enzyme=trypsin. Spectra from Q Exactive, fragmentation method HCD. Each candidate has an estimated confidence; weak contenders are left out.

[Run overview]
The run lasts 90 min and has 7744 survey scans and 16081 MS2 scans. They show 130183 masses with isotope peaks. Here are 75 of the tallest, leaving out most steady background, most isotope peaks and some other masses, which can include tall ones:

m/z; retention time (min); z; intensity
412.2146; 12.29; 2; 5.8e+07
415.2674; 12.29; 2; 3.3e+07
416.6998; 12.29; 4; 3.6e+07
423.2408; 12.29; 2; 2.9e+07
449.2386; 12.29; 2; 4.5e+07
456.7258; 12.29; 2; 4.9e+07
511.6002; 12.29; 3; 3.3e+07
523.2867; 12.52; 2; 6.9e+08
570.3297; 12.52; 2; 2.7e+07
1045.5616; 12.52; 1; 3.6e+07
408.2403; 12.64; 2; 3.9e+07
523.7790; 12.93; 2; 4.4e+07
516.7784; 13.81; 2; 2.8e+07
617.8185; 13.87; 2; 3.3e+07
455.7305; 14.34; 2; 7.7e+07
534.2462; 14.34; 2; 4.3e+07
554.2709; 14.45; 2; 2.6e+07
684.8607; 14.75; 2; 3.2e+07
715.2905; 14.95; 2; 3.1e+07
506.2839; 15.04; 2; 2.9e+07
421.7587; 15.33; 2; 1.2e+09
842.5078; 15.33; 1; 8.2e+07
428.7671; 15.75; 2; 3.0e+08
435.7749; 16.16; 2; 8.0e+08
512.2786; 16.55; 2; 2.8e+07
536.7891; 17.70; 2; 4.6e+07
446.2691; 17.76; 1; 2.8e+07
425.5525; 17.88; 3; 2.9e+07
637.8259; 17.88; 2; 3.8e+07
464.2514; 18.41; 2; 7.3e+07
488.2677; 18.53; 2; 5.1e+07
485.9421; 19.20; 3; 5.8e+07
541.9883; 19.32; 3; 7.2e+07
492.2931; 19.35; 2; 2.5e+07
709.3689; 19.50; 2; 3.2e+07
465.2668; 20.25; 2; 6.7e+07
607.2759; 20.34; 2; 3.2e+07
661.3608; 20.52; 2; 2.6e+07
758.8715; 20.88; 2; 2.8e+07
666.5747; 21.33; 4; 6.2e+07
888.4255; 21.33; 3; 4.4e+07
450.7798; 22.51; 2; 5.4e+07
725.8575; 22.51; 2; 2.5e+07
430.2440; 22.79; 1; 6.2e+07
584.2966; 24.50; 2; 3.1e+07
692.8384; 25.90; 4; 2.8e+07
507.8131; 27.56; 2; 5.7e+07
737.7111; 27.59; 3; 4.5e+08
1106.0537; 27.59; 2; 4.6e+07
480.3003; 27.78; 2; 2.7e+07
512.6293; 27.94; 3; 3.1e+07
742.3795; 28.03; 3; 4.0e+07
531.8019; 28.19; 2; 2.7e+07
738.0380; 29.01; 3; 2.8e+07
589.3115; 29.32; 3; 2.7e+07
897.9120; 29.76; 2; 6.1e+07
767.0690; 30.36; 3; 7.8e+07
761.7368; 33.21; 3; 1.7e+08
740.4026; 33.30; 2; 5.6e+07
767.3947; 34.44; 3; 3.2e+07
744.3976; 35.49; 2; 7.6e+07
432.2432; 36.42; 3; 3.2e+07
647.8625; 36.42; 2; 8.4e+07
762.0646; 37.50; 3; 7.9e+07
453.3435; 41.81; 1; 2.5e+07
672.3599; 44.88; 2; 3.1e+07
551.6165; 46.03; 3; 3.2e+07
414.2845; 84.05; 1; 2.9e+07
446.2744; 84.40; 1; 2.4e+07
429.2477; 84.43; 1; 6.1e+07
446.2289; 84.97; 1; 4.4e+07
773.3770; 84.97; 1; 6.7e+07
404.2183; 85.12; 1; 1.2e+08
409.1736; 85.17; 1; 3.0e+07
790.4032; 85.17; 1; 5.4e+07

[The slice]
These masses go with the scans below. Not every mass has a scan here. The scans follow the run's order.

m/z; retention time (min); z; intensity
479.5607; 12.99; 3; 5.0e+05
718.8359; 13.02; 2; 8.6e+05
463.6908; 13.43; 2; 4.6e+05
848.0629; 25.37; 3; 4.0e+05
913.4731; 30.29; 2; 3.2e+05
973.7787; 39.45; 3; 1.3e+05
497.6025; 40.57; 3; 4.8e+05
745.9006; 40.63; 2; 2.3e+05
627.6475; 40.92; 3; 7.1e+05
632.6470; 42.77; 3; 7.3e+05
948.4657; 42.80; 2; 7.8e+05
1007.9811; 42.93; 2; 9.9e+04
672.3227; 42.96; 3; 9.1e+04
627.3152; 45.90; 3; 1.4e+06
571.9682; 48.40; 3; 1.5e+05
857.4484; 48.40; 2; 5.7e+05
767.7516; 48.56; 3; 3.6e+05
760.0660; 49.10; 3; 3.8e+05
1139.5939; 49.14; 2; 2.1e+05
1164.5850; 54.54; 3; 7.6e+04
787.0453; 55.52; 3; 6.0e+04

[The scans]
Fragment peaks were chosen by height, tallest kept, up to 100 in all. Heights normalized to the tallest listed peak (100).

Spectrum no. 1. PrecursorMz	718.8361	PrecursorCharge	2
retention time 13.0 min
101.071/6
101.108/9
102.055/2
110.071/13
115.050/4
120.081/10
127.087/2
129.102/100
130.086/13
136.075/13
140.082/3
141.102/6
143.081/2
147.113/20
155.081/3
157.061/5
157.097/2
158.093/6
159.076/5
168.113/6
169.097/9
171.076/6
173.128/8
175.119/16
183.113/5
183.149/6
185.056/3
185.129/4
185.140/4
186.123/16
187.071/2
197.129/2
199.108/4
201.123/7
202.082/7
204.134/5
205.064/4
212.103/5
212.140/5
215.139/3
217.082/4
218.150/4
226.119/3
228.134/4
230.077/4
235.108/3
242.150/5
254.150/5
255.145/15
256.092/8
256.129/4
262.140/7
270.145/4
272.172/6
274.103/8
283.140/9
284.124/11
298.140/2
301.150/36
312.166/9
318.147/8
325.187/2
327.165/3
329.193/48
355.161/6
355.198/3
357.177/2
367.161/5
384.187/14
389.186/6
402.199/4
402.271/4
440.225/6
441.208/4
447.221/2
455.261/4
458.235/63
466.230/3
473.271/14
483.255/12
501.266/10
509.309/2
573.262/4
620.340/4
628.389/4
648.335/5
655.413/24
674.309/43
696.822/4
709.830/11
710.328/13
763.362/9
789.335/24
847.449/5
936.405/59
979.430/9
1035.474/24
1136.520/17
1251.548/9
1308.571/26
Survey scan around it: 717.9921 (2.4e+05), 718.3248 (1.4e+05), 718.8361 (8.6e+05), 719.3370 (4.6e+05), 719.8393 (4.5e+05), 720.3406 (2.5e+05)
Peaks accounted for:
175.12	y1 +R
272.17	y2 +P
329.19	y3 +G
458.24	y4 +E
573.26	y5 +D
674.31	y6 +T
789.34	y7 +D
936.41	y8 +F
1035.47	y9 +V
1136.52	y10 +T
1251.55	y11 +D
1308.57	y12 +G
186.12	b2 +KG
301.15	b3 +D
402.20	b4 +T
501.27	b5 +V
648.34	b6 +F
763.36	b7 +D
979.43	b9 +TD
158.09	y1-NH3
255.15	y2-NH3
312.17	y3-NH3
440.23	y4-H2O
441.21	y4-NH3
168.11	b2-H2O
169.10	b2-NH3
283.14	b3-H2O
284.12	b3-NH3
384.19	b4-H2O
483.26	b5-H2O
101.11	a1
473.27	a5
620.34	a6
709.83	parent-H2O++
710.33	parent-NH3++
127.09	int. GP-CO
155.08	int. GP
159.08	int. EG-CO
173.13	int. TV-CO
183.11	int. TV-H2O
187.07	int. EG
201.12	int. TV
217.08	int. DT
256.09	int. GDT-H2O
274.10	int. GDT
102.06	imm E
120.08	imm F
Plausible peptides:
* KGDTVFDTDEGPR: secure

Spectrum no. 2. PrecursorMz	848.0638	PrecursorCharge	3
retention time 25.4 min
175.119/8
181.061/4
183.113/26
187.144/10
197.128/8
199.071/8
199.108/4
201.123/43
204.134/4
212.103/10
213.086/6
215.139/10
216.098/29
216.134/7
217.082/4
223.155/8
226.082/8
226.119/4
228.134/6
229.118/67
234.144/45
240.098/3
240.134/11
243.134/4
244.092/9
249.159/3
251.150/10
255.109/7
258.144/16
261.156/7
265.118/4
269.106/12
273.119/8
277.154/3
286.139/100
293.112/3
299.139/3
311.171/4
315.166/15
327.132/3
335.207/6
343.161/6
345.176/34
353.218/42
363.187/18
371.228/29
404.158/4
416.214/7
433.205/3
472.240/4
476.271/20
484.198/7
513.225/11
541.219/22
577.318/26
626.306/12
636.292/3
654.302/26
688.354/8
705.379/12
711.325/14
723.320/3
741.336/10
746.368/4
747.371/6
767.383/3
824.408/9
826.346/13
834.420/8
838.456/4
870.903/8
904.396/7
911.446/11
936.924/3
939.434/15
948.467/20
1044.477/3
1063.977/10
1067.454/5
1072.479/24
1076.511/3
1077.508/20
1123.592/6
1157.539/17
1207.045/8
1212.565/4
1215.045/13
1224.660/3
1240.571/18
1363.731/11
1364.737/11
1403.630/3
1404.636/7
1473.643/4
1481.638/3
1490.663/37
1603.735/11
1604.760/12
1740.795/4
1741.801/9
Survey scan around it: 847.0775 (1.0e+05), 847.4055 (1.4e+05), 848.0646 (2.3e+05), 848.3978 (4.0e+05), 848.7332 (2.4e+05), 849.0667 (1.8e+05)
Peaks accounted for:
234.14	y2 +SK
363.19	y3 +E
476.27	y4 +L
577.32	y5 +T
705.38	y6 +Q
834.42	y7 +E
948.47	y8 +N
1077.51	y9 +E
1240.57	y10 +Y
1403.63	y11 +Y
1490.66	y12 +S
1603.74	y13 +I
1740.80	y14 +H
870.90	y14++
1072.48	y18++
1157.54	y20++ +GI
1215.05	y21++ +D
229.12	b2 +ID
286.14	b3 +G
939.43	b9
216.13	y2-H2O
345.18	y3-H2O
688.35	y6-NH3
1473.64	y12-NH3
1063.98	y18-NH3++
654.30	b7-NH3
201.12	a2
258.14	a3
187.14	int. TL-CO
197.13	int. TL-H2O
199.07	int. ES-H2O
215.14	int. TL
216.10	int. SQ
217.08	int. ES
223.16	int. HI-CO
226.08	int. EN-H2O
228.13	int. GIG
243.13	int. LE
244.09	int. EN
251.15	int. HI
255.11	int. GSQ-H2O
265.12	int. YE-CO
269.11	int. MH
273.12	int. GSQ
293.11	int. YE
299.14	int. YY-CO
315.17	int. GIGS
327.13	int. YY
343.16	int. DGIG
404.16	int. GSQM
472.24	int. EQTL
484.20	int. SQMH
Plausible peptides:
* IDGIGSQMHISYYENEQTLESK: secure

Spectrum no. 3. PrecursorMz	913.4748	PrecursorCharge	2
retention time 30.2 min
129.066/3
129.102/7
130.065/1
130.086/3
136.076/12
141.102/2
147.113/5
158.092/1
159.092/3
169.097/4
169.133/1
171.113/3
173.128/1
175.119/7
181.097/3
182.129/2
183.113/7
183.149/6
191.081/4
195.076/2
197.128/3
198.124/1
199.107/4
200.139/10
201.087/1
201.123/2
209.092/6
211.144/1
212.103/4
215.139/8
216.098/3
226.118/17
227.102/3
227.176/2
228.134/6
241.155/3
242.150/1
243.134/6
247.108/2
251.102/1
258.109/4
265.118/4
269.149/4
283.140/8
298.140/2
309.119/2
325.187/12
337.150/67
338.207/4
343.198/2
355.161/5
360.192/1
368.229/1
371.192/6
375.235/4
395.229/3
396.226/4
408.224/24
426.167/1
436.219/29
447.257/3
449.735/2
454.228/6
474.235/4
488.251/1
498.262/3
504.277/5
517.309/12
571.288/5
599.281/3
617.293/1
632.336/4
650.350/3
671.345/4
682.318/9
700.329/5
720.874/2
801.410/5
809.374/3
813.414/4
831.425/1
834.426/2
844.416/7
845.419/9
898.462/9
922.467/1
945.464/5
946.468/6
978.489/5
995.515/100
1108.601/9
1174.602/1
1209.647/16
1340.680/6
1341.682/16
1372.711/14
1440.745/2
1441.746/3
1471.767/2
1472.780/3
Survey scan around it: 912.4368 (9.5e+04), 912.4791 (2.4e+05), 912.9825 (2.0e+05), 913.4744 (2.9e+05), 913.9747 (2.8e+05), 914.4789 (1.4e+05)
Peaks accounted for:
175.12	y1 +R
375.24	y3 +LS
504.28	y4 +E
801.41	y7 +PAE
898.46	y8 +P
449.74	y8++
995.52	y9 +P
498.26	y9++
1108.60	y10 +L
1209.65	y11 +T
1372.71	y12 +Y
1471.77	y13 +V
227.10	b2 +EP
355.16	b3 +Q
454.23	b4 +V
617.29	b5 +Y
831.43	b7 +TL
158.09	y1-NH3
978.49	y9-NH3
209.09	b2-H2O
337.15	b3-H2O
436.22	b4-H2O
599.28	b5-H2O
700.33	b6-H2O
813.41	b7-H2O
199.11	a2
141.10	int. PA-CO
169.10	int. PA
173.13	int. LS-CO
183.11	int. LS-H2O
183.15	int. LP-CO
197.13	int. TL-H2O
198.12	int. PQ-CO
200.14	int. QV-CO
201.09	int. AE
201.12	int. LS
211.14	int. LP
215.14	int. TL
226.12	int. PQ
228.13	int. QV
243.13	int. EL
247.11	int. YT-H2O
265.12	int. YT
298.14	int. PAE
325.19	int. PQV
488.25	int. PQVY
136.08	imm Y
1472.78	y13 isotope
Plausible peptides:
* EPQVYTLPPPAEELSR: secure

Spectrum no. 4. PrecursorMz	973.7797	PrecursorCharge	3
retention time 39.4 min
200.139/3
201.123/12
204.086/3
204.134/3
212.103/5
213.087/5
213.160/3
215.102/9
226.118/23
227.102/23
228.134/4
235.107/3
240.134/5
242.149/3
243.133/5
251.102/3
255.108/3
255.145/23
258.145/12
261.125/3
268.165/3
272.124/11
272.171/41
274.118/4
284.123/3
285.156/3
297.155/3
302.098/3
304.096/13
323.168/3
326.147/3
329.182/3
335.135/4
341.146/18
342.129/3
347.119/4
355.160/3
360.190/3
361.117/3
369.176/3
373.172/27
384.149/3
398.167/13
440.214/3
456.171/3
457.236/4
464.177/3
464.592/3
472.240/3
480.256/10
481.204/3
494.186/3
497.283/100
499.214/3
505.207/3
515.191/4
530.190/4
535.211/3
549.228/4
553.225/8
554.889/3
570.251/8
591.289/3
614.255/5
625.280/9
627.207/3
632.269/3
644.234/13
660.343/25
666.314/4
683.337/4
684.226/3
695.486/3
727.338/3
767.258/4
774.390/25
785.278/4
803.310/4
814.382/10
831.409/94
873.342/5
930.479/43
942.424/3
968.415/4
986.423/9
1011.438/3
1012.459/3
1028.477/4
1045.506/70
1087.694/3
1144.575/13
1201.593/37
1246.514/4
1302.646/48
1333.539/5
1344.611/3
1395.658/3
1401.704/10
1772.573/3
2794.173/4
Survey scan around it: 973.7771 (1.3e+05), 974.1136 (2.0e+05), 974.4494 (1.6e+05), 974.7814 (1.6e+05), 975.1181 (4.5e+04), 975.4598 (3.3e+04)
Peaks accounted for:
272.17	y2 +PR
497.28	y4 +PQ
660.34	y5 +Y
774.39	y6 +N
831.41	y7 +G
930.48	y8 +V
1045.51	y9 +D
1144.58	y10 +V
1201.59	y11 +G
1302.65	y12 +T
1401.70	y13 +V
304.10	b3 +GMD
530.19	b5 +PE
644.23	b6 +N
873.34	b9 +GTA
986.42	b10 +I
255.15	y2-NH3
480.26	y4-NH3
814.38	y7-NH3
1028.48	y9-NH3
627.21	b6-NH3
684.23	b7-NH3
785.28	b8-NH3
968.42	b10-H2O
201.12	int. VT
213.09	int. DP
215.10	int. VD
226.12	int. PQ
227.10	int. PE
240.13	int. IGS-H2O
242.15	int. AIG
258.15	int. IGS
261.13	int. YP
272.12	int. GVD
274.12	int. SW
323.17	int. PQP
329.18	int. AIGS
335.14	int. GNY
341.15	int. PEN
342.13	int. DPE
347.12	int. GSDS
373.17	int. IGSD
398.17	int. PENG
456.17	int. DPEN
499.21	int. PENGT
570.25	int. PENGTA
Plausible peptides:
* GMDPENGTAIGSDSWVTGVDVGNYPQPR: secure

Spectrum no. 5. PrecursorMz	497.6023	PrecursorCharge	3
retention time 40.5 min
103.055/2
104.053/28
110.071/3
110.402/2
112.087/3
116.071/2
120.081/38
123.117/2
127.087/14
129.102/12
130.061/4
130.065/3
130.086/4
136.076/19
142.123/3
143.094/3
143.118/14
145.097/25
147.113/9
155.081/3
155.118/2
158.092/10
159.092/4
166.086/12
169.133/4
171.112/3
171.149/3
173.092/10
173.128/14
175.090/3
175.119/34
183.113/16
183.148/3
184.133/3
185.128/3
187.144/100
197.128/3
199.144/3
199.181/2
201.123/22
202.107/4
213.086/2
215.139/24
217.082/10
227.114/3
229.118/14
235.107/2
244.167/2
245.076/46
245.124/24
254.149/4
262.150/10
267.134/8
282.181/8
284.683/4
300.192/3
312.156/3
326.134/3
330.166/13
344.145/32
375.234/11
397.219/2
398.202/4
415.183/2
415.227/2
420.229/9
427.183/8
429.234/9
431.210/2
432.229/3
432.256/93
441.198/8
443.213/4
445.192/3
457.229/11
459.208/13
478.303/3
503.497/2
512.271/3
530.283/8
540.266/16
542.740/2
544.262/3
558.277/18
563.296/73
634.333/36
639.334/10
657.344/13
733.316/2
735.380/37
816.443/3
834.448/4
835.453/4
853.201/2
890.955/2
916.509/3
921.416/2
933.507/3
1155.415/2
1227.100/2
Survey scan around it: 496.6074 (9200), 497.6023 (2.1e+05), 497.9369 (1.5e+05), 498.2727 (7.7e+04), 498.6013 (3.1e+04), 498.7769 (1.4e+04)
Peaks accounted for:
175.12	y1 +R
262.15	y2 +S
375.23	y3 +I
432.26	y4 +G
563.30	y5 +M
634.33	y6 +A
735.38	y7 +T
834.45	y8 +V
215.14	b2 +TL
330.17	b3 +D
459.21	b4 +E
558.28	b5 +V
657.34	b6 +V
158.09	y1-NH3
245.12	y2-NH3
415.23	y4-NH3
816.44	y8-H2O
197.13	b2-H2O
312.16	b3-H2O
441.20	b4-H2O
540.27	b5-H2O
639.33	b6-H2O
187.14	a2
431.21	a4
530.28	a5
143.12	int. GI-CO
145.10	int. TA-CO
155.08	int. TA-H2O
171.11	int. GI
171.15	int. VV-CO
173.09	int. TA
173.13	int. VT-CO
183.11	int. VT-H2O
199.14	int. VV
201.12	int. VT
217.08	int. DE-CO
229.12	int. LD
245.08	int. DE
282.18	int. VVT-H2O
300.19	int. VVT
326.13	int. DEV-H2O
344.15	int. DEV
443.21	int. DEVV
457.23	int. LDEV
104.05	imm M
112.09	imm R-NH3
Plausible peptides:
* TLDEVVVTAMGISR: secure

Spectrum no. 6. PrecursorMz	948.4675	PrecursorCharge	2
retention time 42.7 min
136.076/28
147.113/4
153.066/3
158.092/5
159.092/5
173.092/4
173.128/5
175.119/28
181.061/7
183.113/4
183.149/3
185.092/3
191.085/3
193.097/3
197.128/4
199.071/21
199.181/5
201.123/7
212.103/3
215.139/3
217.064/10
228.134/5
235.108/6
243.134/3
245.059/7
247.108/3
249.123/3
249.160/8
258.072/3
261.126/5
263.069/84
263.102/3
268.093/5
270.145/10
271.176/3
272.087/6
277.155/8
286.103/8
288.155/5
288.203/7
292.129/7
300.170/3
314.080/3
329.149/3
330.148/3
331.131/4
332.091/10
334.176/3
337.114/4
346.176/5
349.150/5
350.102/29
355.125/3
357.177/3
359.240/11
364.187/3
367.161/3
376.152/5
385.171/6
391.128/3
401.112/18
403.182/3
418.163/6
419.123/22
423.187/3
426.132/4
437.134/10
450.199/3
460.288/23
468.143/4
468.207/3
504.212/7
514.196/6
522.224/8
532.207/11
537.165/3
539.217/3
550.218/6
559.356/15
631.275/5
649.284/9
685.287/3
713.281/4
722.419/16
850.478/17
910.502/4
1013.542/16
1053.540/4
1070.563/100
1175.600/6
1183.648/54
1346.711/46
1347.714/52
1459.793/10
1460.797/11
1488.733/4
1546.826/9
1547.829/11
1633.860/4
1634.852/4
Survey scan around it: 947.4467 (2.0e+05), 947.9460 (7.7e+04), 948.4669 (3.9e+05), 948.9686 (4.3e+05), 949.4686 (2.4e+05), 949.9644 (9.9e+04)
Peaks accounted for:
175.12	y1 +R
288.20	y2 +L
359.24	y3 +A
460.29	y4 +T
559.36	y5 +V
722.42	y6 +Y
850.48	y7 +Q
1013.54	y8 +Y
1070.56	y9 +G
1183.65	y10 +L
1346.71	y11 +Y
1459.79	y12 +L
1546.83	y13 +S
1633.86	y14 +S
263.07	b2 +M[Oxidation]D
350.10	b3 +S
437.13	b4 +S
550.22	b5 +L
713.28	b6 +Y
158.09	y1-NH3
271.18	y2-NH3
1053.54	y9-NH3
199.07	b2-CH4SO
245.06	b2-H2O
286.10	b3-CH4SO
332.09	b3-H2O
419.12	b4-H2O
532.21	b5-H2O
649.28	b6-CH4SO
522.22	a5
685.29	a6
173.09	int. TA
173.13	int. SL-CO
183.11	int. SL-H2O
201.12	int. SL
249.16	int. LY-CO
270.15	int. SSL-H2O
277.16	int. LY
288.16	int. SSL
292.13	int. YQ
334.18	int. YLG
346.18	int. SLY-H2O
349.15	int. GYQ
364.19	int. SLY
403.18	int. DSSL
136.08	imm Y
1347.71	y11 isotope
1460.80	y12 isotope
1547.83	y13 isotope
1634.85	y14 isotope
Plausible peptides:
* M[Oxidation]DSSLYLGYQYVTALR: secure

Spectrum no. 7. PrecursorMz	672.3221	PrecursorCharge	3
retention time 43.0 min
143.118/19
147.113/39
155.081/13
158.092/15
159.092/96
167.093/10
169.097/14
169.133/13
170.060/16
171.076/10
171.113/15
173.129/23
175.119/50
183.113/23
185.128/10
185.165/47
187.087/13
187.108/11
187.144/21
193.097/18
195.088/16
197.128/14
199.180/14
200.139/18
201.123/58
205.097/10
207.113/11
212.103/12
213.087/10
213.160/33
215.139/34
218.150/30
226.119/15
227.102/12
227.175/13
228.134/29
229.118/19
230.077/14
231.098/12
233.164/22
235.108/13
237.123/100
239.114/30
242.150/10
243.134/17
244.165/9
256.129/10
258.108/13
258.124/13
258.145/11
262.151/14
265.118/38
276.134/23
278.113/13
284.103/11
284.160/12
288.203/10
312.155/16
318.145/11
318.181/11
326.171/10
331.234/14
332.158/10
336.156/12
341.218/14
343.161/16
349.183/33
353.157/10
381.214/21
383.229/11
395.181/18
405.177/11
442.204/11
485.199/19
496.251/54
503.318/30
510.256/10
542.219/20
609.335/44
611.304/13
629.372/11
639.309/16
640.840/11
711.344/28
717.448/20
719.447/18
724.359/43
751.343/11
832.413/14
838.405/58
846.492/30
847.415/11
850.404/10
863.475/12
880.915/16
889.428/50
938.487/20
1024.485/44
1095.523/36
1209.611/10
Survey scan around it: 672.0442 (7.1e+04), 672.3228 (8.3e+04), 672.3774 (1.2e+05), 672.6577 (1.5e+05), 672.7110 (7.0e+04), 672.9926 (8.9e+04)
Peaks accounted for:
175.12	y1 +R
262.15	y2 +S
349.18	y3 +S
496.25	y4 +F
609.34	y5 +L
724.36	y6 +D
838.41	y7 +N
1024.49	y8 +W
1095.52	y9 +A
265.12	b2 +TY
336.16	b3 +A
158.09	y1-NH3
332.16	y3-NH3
318.15	b3-H2O
237.12	a2
343.16	int. NDL
159.09	imm W
Plausible peptides:
* TYAANNATLAWNDLFSSR: probable
Probably mixed in: IVSTLGPASNDIETITALAK, charge 3, m/z 672.04; its peaks: y1 147.11, b2 213.16, y2 218.15, y3 331.23, y5 503.32, y7 717.45, y8 846.49

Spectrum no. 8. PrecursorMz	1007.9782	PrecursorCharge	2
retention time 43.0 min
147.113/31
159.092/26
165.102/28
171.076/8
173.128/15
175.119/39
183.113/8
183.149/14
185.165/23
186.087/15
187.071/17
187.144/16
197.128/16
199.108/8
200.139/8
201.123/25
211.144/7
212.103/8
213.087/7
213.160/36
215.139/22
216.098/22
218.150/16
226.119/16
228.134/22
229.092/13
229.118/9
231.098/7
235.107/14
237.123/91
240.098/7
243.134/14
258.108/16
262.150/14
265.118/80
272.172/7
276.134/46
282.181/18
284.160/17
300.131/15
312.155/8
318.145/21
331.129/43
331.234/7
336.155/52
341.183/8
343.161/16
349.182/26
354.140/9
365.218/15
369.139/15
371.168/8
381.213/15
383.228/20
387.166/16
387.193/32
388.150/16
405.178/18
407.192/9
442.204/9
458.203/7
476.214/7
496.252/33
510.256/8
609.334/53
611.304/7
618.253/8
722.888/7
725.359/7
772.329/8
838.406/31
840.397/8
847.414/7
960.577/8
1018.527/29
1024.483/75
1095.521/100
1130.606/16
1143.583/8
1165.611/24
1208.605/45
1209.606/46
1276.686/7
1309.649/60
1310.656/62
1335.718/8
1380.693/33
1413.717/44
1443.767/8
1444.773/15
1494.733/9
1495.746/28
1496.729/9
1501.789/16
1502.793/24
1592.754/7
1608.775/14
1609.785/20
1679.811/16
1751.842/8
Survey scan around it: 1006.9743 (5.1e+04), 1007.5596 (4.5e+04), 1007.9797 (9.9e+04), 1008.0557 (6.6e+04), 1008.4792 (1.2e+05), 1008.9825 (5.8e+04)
The same neutral mass as scan 7, at another charge and at about the same time. Recurring here: that scan's y1, y2, y3, y4, y5, y7, y8 and y9.
Peaks accounted for:
175.12	y1 +R
262.15	y2 +S
349.18	y3 +S
496.25	y4 +F
609.33	y5 +L
838.41	y7 +ND
1024.48	y8 +W
1095.52	y9 +A
1208.61	y10 +L
1309.65	y11 +T
1380.69	y12 +A
1494.73	y13 +N
1608.78	y14 +N
1679.81	y15 +A
265.12	b2 +TY
336.16	b3 +A
407.19	b4 +A
318.15	b3-H2O
618.25	b6-NH3
237.12	a2
300.13	int. ANN
343.16	int. NDL
371.17	int. AANN
159.09	imm W
1209.61	y10 isotope
1310.66	y11 isotope
1609.79	y14 isotope
Plausible peptides:
* TYAANNATLAWNDLFSSR: probable

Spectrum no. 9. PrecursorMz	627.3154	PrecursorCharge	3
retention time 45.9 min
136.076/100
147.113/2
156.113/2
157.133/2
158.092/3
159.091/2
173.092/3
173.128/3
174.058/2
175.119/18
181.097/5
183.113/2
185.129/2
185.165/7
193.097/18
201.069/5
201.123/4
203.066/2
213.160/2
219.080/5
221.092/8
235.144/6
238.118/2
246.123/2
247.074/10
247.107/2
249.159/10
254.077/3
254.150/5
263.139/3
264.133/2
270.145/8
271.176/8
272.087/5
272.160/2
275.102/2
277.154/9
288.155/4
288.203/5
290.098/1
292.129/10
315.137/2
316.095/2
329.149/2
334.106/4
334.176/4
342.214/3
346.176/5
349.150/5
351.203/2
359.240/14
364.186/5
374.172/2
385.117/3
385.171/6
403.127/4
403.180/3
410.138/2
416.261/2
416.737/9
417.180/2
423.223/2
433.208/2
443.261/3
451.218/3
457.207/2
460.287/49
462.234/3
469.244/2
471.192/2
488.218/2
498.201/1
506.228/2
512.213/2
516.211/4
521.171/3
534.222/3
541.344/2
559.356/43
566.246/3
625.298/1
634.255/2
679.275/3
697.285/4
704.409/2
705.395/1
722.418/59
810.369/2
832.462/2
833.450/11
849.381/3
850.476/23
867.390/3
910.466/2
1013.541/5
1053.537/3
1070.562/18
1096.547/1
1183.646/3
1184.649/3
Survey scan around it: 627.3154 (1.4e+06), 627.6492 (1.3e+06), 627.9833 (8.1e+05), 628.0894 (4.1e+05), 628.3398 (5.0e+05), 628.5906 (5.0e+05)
Against scan 6, the neutral mass is about 16.00 Da lighter. Recurring here: that scan's y3, y4, y5, y6, y7, y8, y9 and y10. Shifted by that mass: that scan's b2 to 247.07, b3 to 334.11, b5 to 534.22, b6 to 697.29.
Peaks accounted for:
175.12	y1 +R
288.20	y2 +L
359.24	y3 +A
460.29	y4 +T
559.36	y5 +V
722.42	y6 +Y
850.48	y7 +Q
1013.54	y8 +Y
1070.56	y9 +G
1183.65	y10 +L
247.07	b2 +MD
334.11	b3 +S
534.22	b5 +SL
697.29	b6 +Y
810.37	b7 +L
867.39	b8 +G
158.09	y1-NH3
271.18	y2-NH3
342.21	y3-NH3
443.26	y4-NH3
541.34	y5-H2O
704.41	y6-H2O
705.40	y6-NH3
832.46	y7-H2O
833.45	y7-NH3
416.74	y7-H2O++
1053.54	y9-NH3
316.10	b3-H2O
403.13	b4-H2O
516.21	b5-H2O
679.28	b6-H2O
849.38	b8-H2O
219.08	a2
506.23	a5
157.13	int. AL-CO
173.09	int. TA
173.13	int. SL-CO
183.11	int. SL-H2O
185.13	int. AL
193.10	int. GY-CO
201.12	int. SL
203.07	int. DS
221.09	int. GY
235.14	int. YV-CO
249.16	int. LY-CO
254.15	int. VTA-H2O
263.14	int. YV
264.13	int. YQ-CO
270.15	int. SSL-H2O
272.09	int. DSS-H2O
272.16	int. VTA
277.15	int. LY
288.16	int. SSL
290.10	int. DSS
292.13	int. YQ
334.18	int. YLG
346.18	int. SLY-H2O
349.15	int. GYQ
364.19	int. SLY
403.18	int. DSSL
451.22	int. SSLY
462.23	int. LGYQ
512.21	int. GYQY
136.08	imm Y
1184.65	y10 isotope
Plausible peptides:
* MDSSLYLGYQYVTALR: secure

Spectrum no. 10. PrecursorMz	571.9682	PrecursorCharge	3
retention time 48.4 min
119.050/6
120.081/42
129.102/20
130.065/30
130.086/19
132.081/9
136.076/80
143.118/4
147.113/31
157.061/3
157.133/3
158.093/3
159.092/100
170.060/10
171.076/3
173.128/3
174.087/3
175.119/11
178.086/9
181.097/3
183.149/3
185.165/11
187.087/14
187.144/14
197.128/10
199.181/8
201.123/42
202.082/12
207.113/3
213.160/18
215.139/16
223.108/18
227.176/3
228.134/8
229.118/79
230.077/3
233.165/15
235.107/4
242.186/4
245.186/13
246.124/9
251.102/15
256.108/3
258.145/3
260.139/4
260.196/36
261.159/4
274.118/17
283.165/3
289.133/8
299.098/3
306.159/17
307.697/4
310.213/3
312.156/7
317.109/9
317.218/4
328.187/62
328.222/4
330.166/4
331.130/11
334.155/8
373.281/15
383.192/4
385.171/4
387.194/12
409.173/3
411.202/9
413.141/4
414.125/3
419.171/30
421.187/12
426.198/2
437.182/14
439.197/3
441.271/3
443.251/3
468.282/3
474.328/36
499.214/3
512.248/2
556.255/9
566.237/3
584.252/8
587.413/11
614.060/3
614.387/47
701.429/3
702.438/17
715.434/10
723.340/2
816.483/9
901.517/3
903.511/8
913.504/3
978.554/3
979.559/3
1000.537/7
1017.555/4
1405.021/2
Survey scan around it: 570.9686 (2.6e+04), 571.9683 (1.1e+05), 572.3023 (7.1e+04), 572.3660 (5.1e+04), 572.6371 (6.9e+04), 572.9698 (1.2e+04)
Peaks accounted for:
147.11	y1 +K
260.20	y2 +L
373.28	y3 +L
187.14	y3++
474.33	y4 +T
587.41	y5 +I
702.44	y6 +D
816.48	y7 +N
903.51	y8 +S
1017.56	y9 +N
251.10	b2 +YS
437.18	b3 +W
584.25	b4 +F
129.10	y1-H2O
130.09	y1-NH3
242.19	y2-H2O
443.25	y8-H2O++
1000.54	y9-NH3
419.17	b3-H2O
566.24	b4-H2O
223.11	a2
556.26	a4
174.09	int. NS-CO
197.13	int. IT-H2O
199.18	int. LL-CO
201.12	int. DI-CO
202.08	int. NS
215.14	int. IT
227.18	int. LL
228.13	int. IN
229.12	int. DI
230.08	int. ND
233.17	int. FI-CO
246.12	int. SW-CO
256.11	int. SW-H2O
261.16	int. FI
274.12	int. SW
299.10	int. SND-H2O
306.16	int. WF-CO
310.21	int. ITL-H2O
312.16	int. DIT-H2O
317.11	int. SND
328.22	int. ITL
330.17	int. DIT
334.16	int. WF
421.19	int. SWF
120.08	imm F
136.08	imm Y
159.09	imm W
Plausible peptides:
* YSWFINSNDITLLK: secure

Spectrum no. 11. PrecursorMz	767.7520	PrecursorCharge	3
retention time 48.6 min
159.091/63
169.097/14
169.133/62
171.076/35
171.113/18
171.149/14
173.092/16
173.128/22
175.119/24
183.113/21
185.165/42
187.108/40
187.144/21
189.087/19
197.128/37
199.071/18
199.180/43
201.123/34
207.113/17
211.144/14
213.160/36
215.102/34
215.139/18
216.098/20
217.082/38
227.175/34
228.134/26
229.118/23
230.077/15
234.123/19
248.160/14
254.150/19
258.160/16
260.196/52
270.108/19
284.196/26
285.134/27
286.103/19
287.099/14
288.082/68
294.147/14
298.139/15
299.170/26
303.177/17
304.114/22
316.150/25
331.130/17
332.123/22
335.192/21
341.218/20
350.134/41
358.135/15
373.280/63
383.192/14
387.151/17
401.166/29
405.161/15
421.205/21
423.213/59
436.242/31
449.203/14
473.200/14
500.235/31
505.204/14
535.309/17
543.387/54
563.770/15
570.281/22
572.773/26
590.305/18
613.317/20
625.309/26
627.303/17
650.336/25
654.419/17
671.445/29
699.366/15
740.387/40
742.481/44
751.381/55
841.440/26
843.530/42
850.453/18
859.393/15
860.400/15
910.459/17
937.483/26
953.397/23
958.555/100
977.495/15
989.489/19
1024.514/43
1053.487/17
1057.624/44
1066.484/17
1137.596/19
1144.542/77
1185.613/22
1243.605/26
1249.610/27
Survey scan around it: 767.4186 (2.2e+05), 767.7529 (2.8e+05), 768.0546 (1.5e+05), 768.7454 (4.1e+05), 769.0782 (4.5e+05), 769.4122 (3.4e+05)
Peaks accounted for:
260.20	y2 +LK
373.28	y3 +L
187.14	y3++
543.39	y5 +GL
671.45	y6 +Q
742.48	y7 +A
843.53	y8 +T
958.56	y9 +D
1057.62	y10 +V
423.21	b3 +WVH
570.28	b4 +F
627.30	b5 +G
740.39	b6 +L
841.44	b7 +T
1144.54	b10 +STD
572.77	b10++
1243.61	b11 +V
654.42	y6-NH3
910.46	b8-H2O
563.77	b10-H2O++
258.16	a2
284.20	int. GLL
286.10	int. STD-H2O
298.14	int. TDV-H2O
299.17	int. QGL
304.11	int. STD
316.15	int. TDV
405.16	int. TSTD
159.09	imm W
Plausible peptides:
* WVHFGLTSTDVVDTAQGLLLK as its M+1 isotope: secure

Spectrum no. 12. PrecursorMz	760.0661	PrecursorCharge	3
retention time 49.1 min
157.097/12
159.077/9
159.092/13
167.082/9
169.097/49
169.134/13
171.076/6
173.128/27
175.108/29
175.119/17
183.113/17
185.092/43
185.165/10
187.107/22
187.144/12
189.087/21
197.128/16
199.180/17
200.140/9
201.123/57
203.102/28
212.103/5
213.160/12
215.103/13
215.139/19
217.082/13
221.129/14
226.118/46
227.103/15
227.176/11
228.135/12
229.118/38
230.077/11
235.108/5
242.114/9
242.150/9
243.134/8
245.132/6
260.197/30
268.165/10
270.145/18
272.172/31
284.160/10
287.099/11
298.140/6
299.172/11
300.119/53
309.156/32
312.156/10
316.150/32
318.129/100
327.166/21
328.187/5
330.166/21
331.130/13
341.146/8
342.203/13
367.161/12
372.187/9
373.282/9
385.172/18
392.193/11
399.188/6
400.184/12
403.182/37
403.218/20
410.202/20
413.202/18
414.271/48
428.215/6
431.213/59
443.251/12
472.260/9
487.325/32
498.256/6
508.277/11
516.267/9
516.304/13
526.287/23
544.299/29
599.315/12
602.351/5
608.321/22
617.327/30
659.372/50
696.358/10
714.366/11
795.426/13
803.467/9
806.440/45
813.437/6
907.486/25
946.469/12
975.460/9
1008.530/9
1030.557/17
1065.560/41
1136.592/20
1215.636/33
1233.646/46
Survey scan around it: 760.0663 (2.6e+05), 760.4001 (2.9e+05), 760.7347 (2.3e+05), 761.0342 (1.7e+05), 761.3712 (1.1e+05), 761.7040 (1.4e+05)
Peaks accounted for:
260.20	y2 +LK
373.28	y3 +L
187.14	y3++
487.33	y4 +N
602.35	y5 +D
659.37	y6 +G
806.44	y7 +F
907.49	y8 +T
1008.53	y9 +T
1065.56	y10 +G
1136.59	y11 +A
1233.65	y12 +P
617.33	y12++
203.10	b2 +TT
318.13	b3 +D
431.21	b4 +L
544.30	b5 +L
946.47	b9
1215.64	y12-H2O
608.32	y12-H2O++
185.09	b2-H2O
300.12	b3-H2O
413.20	b4-H2O
526.29	b5-H2O
714.37	b7-H2O
813.44	b8-H2O
175.11	a2
403.22	a4
516.30	a5
159.08	int. GT
169.10	int. PA
169.13	int. VP-CO
171.08	int. ST-H2O
173.13	int. LS-CO
183.11	int. LS-H2O
187.11	int. VD-CO
189.09	int. ST
197.13	int. VP
199.18	int. LL-CO
200.14	int. NL-CO
201.12	int. LS
215.10	int. VD
217.08	int. TD
226.12	int. PAG
227.18	int. LL
228.14	int. NL
229.12	int. DL
230.08	int. DN
268.17	int. VPA
287.10	int. GDN
298.14	int. TVD-H2O
312.16	int. DVP
316.15	int. TVD
327.17	int. PAGT
330.17	int. TDL
342.20	int. DLL
400.18	int. GDNL
403.18	int. STVD
428.22	int. PAGTT
443.25	int. TDLL
Plausible peptides:
* TTDLLSTVDVPAGTTFGDNLLK: secure

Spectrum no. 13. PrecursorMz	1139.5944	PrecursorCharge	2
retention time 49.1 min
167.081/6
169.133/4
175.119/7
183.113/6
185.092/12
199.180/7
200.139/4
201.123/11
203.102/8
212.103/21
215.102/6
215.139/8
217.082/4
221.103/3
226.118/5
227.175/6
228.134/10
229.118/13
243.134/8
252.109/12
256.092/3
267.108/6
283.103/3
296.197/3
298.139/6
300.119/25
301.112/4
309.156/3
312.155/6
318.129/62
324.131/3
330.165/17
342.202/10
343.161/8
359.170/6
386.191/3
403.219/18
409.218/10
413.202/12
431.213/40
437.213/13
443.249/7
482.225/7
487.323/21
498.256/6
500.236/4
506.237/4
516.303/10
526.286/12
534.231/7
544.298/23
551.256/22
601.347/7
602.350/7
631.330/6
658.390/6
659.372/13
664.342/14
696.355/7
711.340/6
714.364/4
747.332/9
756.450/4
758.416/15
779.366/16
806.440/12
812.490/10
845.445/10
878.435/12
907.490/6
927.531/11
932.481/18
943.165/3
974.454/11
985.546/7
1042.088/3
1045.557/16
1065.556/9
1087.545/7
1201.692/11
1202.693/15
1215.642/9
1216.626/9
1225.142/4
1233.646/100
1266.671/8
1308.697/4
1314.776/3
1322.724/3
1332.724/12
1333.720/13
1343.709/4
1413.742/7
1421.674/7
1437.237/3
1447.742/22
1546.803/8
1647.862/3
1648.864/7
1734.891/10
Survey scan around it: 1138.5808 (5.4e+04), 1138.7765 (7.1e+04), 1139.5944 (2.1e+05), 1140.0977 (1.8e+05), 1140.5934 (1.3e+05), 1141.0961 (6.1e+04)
Same neutral mass as scan 12, at another charge and at about the same time. Shared peaks include scan 12's b5, y4, y5, y6, y7, y8, y10 and y12.
Peaks accounted for:
487.32	y4
602.35	y5 +D
659.37	y6 +G
806.44	y7 +F
907.49	y8 +T
1065.56	y10 +GT
1233.65	y12 +PA
1332.72	y13 +V
1447.74	y14 +D
1546.80	y15 +V
1647.86	y16 +T
1734.89	y17 +S
203.10	b2 +TT
318.13	b3 +D
431.21	b4 +L
544.30	b5 +L
631.33	b6 +S
1215.64	y12-H2O
1216.63	y12-NH3
185.09	b2-H2O
300.12	b3-H2O
413.20	b4-H2O
526.29	b5-H2O
714.36	b7-H2O
403.22	a4
516.30	a5
183.11	int. LS-H2O
199.18	int. LL-CO
200.14	int. NL-CO
201.12	int. LS
215.10	int. VD
217.08	int. TD
226.12	int. PAG
227.18	int. LL
228.13	int. NL
229.12	int. DL
312.16	int. DVP
330.17	int. TDL
342.20	int. DLL
343.16	int. DNL
443.25	int. TDLL
1333.72	y13 isotope
Plausible peptides:
* TTDLLSTVDVPAGTTFGDNLLK: secure

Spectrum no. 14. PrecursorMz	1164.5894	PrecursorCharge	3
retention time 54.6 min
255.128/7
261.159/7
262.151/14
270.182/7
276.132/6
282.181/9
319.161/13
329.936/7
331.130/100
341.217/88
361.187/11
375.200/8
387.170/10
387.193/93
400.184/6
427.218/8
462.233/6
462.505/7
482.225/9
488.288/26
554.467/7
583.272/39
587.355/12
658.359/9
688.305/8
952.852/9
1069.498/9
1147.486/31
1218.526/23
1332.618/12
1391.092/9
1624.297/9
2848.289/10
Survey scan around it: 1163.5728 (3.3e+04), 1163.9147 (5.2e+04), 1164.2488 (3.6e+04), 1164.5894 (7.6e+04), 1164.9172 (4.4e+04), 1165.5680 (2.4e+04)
Peaks accounted for:
319.16	y3 +DGK
482.23	y4 +Y
583.27	y5 +T
1147.49	y10
1218.53	y11 +A
341.22	b3 +NLI
488.29	b4 +F
587.36	b5 +V
270.18	int. GVL
276.13	int. FAG
361.19	int. FVN
375.20	int. FAGV
427.22	int. PTVE
Plausible peptides:
* NLIFVNPTVEVTNTNQFAGVLAGETNYTYDGK as its M+2 isotope: favoured

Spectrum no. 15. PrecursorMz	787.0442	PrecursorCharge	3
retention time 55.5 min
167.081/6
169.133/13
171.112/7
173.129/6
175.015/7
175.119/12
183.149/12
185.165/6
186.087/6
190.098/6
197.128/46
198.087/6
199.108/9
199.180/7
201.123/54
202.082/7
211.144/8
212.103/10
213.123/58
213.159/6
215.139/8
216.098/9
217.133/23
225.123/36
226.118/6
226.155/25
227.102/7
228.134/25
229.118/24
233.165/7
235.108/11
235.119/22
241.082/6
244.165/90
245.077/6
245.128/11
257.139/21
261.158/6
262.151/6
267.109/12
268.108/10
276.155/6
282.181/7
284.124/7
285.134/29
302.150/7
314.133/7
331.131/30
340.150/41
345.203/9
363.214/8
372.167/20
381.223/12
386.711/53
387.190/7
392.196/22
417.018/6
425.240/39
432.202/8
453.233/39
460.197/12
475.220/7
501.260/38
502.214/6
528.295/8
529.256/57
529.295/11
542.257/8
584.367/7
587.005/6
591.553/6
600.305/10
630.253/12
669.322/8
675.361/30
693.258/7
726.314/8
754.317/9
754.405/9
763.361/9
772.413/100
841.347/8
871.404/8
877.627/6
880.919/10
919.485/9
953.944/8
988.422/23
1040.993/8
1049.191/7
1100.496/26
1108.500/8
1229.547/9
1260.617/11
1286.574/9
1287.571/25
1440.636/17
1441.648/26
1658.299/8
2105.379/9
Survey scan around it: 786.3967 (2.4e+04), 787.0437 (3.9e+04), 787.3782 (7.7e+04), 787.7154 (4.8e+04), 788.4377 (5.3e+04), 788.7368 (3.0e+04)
Peaks accounted for:
244.17	y2 +PK
381.22	y3 +H
528.30	y4 +F
675.36	y5 +F
772.41	y6 +P
386.71	y6++
919.49	y7 +F
763.36	y13++
953.94	y16++ +FSF
225.12	b2 +[Gln->pyro-Glu]-QL
340.15	b3 +D
453.23	b4 +L
600.31	b5 +F
1100.50	b9
1229.55	b10 +E
1286.57	b11 +G
1440.64	b13 +PG
226.16	y2-H2O
363.21	y3-H2O
871.40	y15-H2O++
669.32	b6-H2O
197.13	a2
425.24	a4
212.10	int. GPG
284.12	int. EGP
302.15	int. PGF
372.17	int. SFH
392.20	int. FPF
432.20	int. FFH
529.26	int. PFFH
1441.65	b13 isotope
Plausible peptides:
* [Gln->pyro-Glu]-QLDLFSFHEEGPGFPFFHPK: secure

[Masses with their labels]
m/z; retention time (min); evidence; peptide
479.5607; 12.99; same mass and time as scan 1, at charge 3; KGDTVFDTDEGPR
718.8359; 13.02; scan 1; KGDTVFDTDEGPR
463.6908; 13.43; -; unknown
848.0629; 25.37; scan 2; IDGIGSQMHISYYENEQTLESK
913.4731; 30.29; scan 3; EPQVYTLPPPAEELSR
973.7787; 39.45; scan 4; GMDPENGTAIGSDSWVTGVDVGNYPQPR
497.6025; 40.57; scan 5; TLDEVVVTAMGISR
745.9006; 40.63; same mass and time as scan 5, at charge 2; TLDEVVVTAMGISR
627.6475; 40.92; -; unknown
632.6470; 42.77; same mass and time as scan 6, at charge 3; M[Oxidation]DSSLYLGYQYVTALR
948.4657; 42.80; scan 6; M[Oxidation]DSSLYLGYQYVTALR
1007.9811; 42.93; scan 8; TYAANNATLAWNDLFSSR
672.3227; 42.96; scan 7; TYAANNATLAWNDLFSSR
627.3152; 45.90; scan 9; MDSSLYLGYQYVTALR
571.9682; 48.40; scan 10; YSWFINSNDITLLK
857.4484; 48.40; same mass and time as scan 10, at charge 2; YSWFINSNDITLLK
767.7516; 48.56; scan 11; WVHFGLTSTDVVDTAQGLLLK as its M+1 isotope
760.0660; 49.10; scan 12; TTDLLSTVDVPAGTTFGDNLLK
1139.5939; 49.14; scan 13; TTDLLSTVDVPAGTTFGDNLLK
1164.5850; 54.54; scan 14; NLIFVNPTVEVTNTNQFAGVLAGETNYTYDGK as its M+2 isotope (uncertain)
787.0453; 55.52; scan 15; [Gln->pyro-Glu]-QLDLFSFHEEGPGFPFFHPK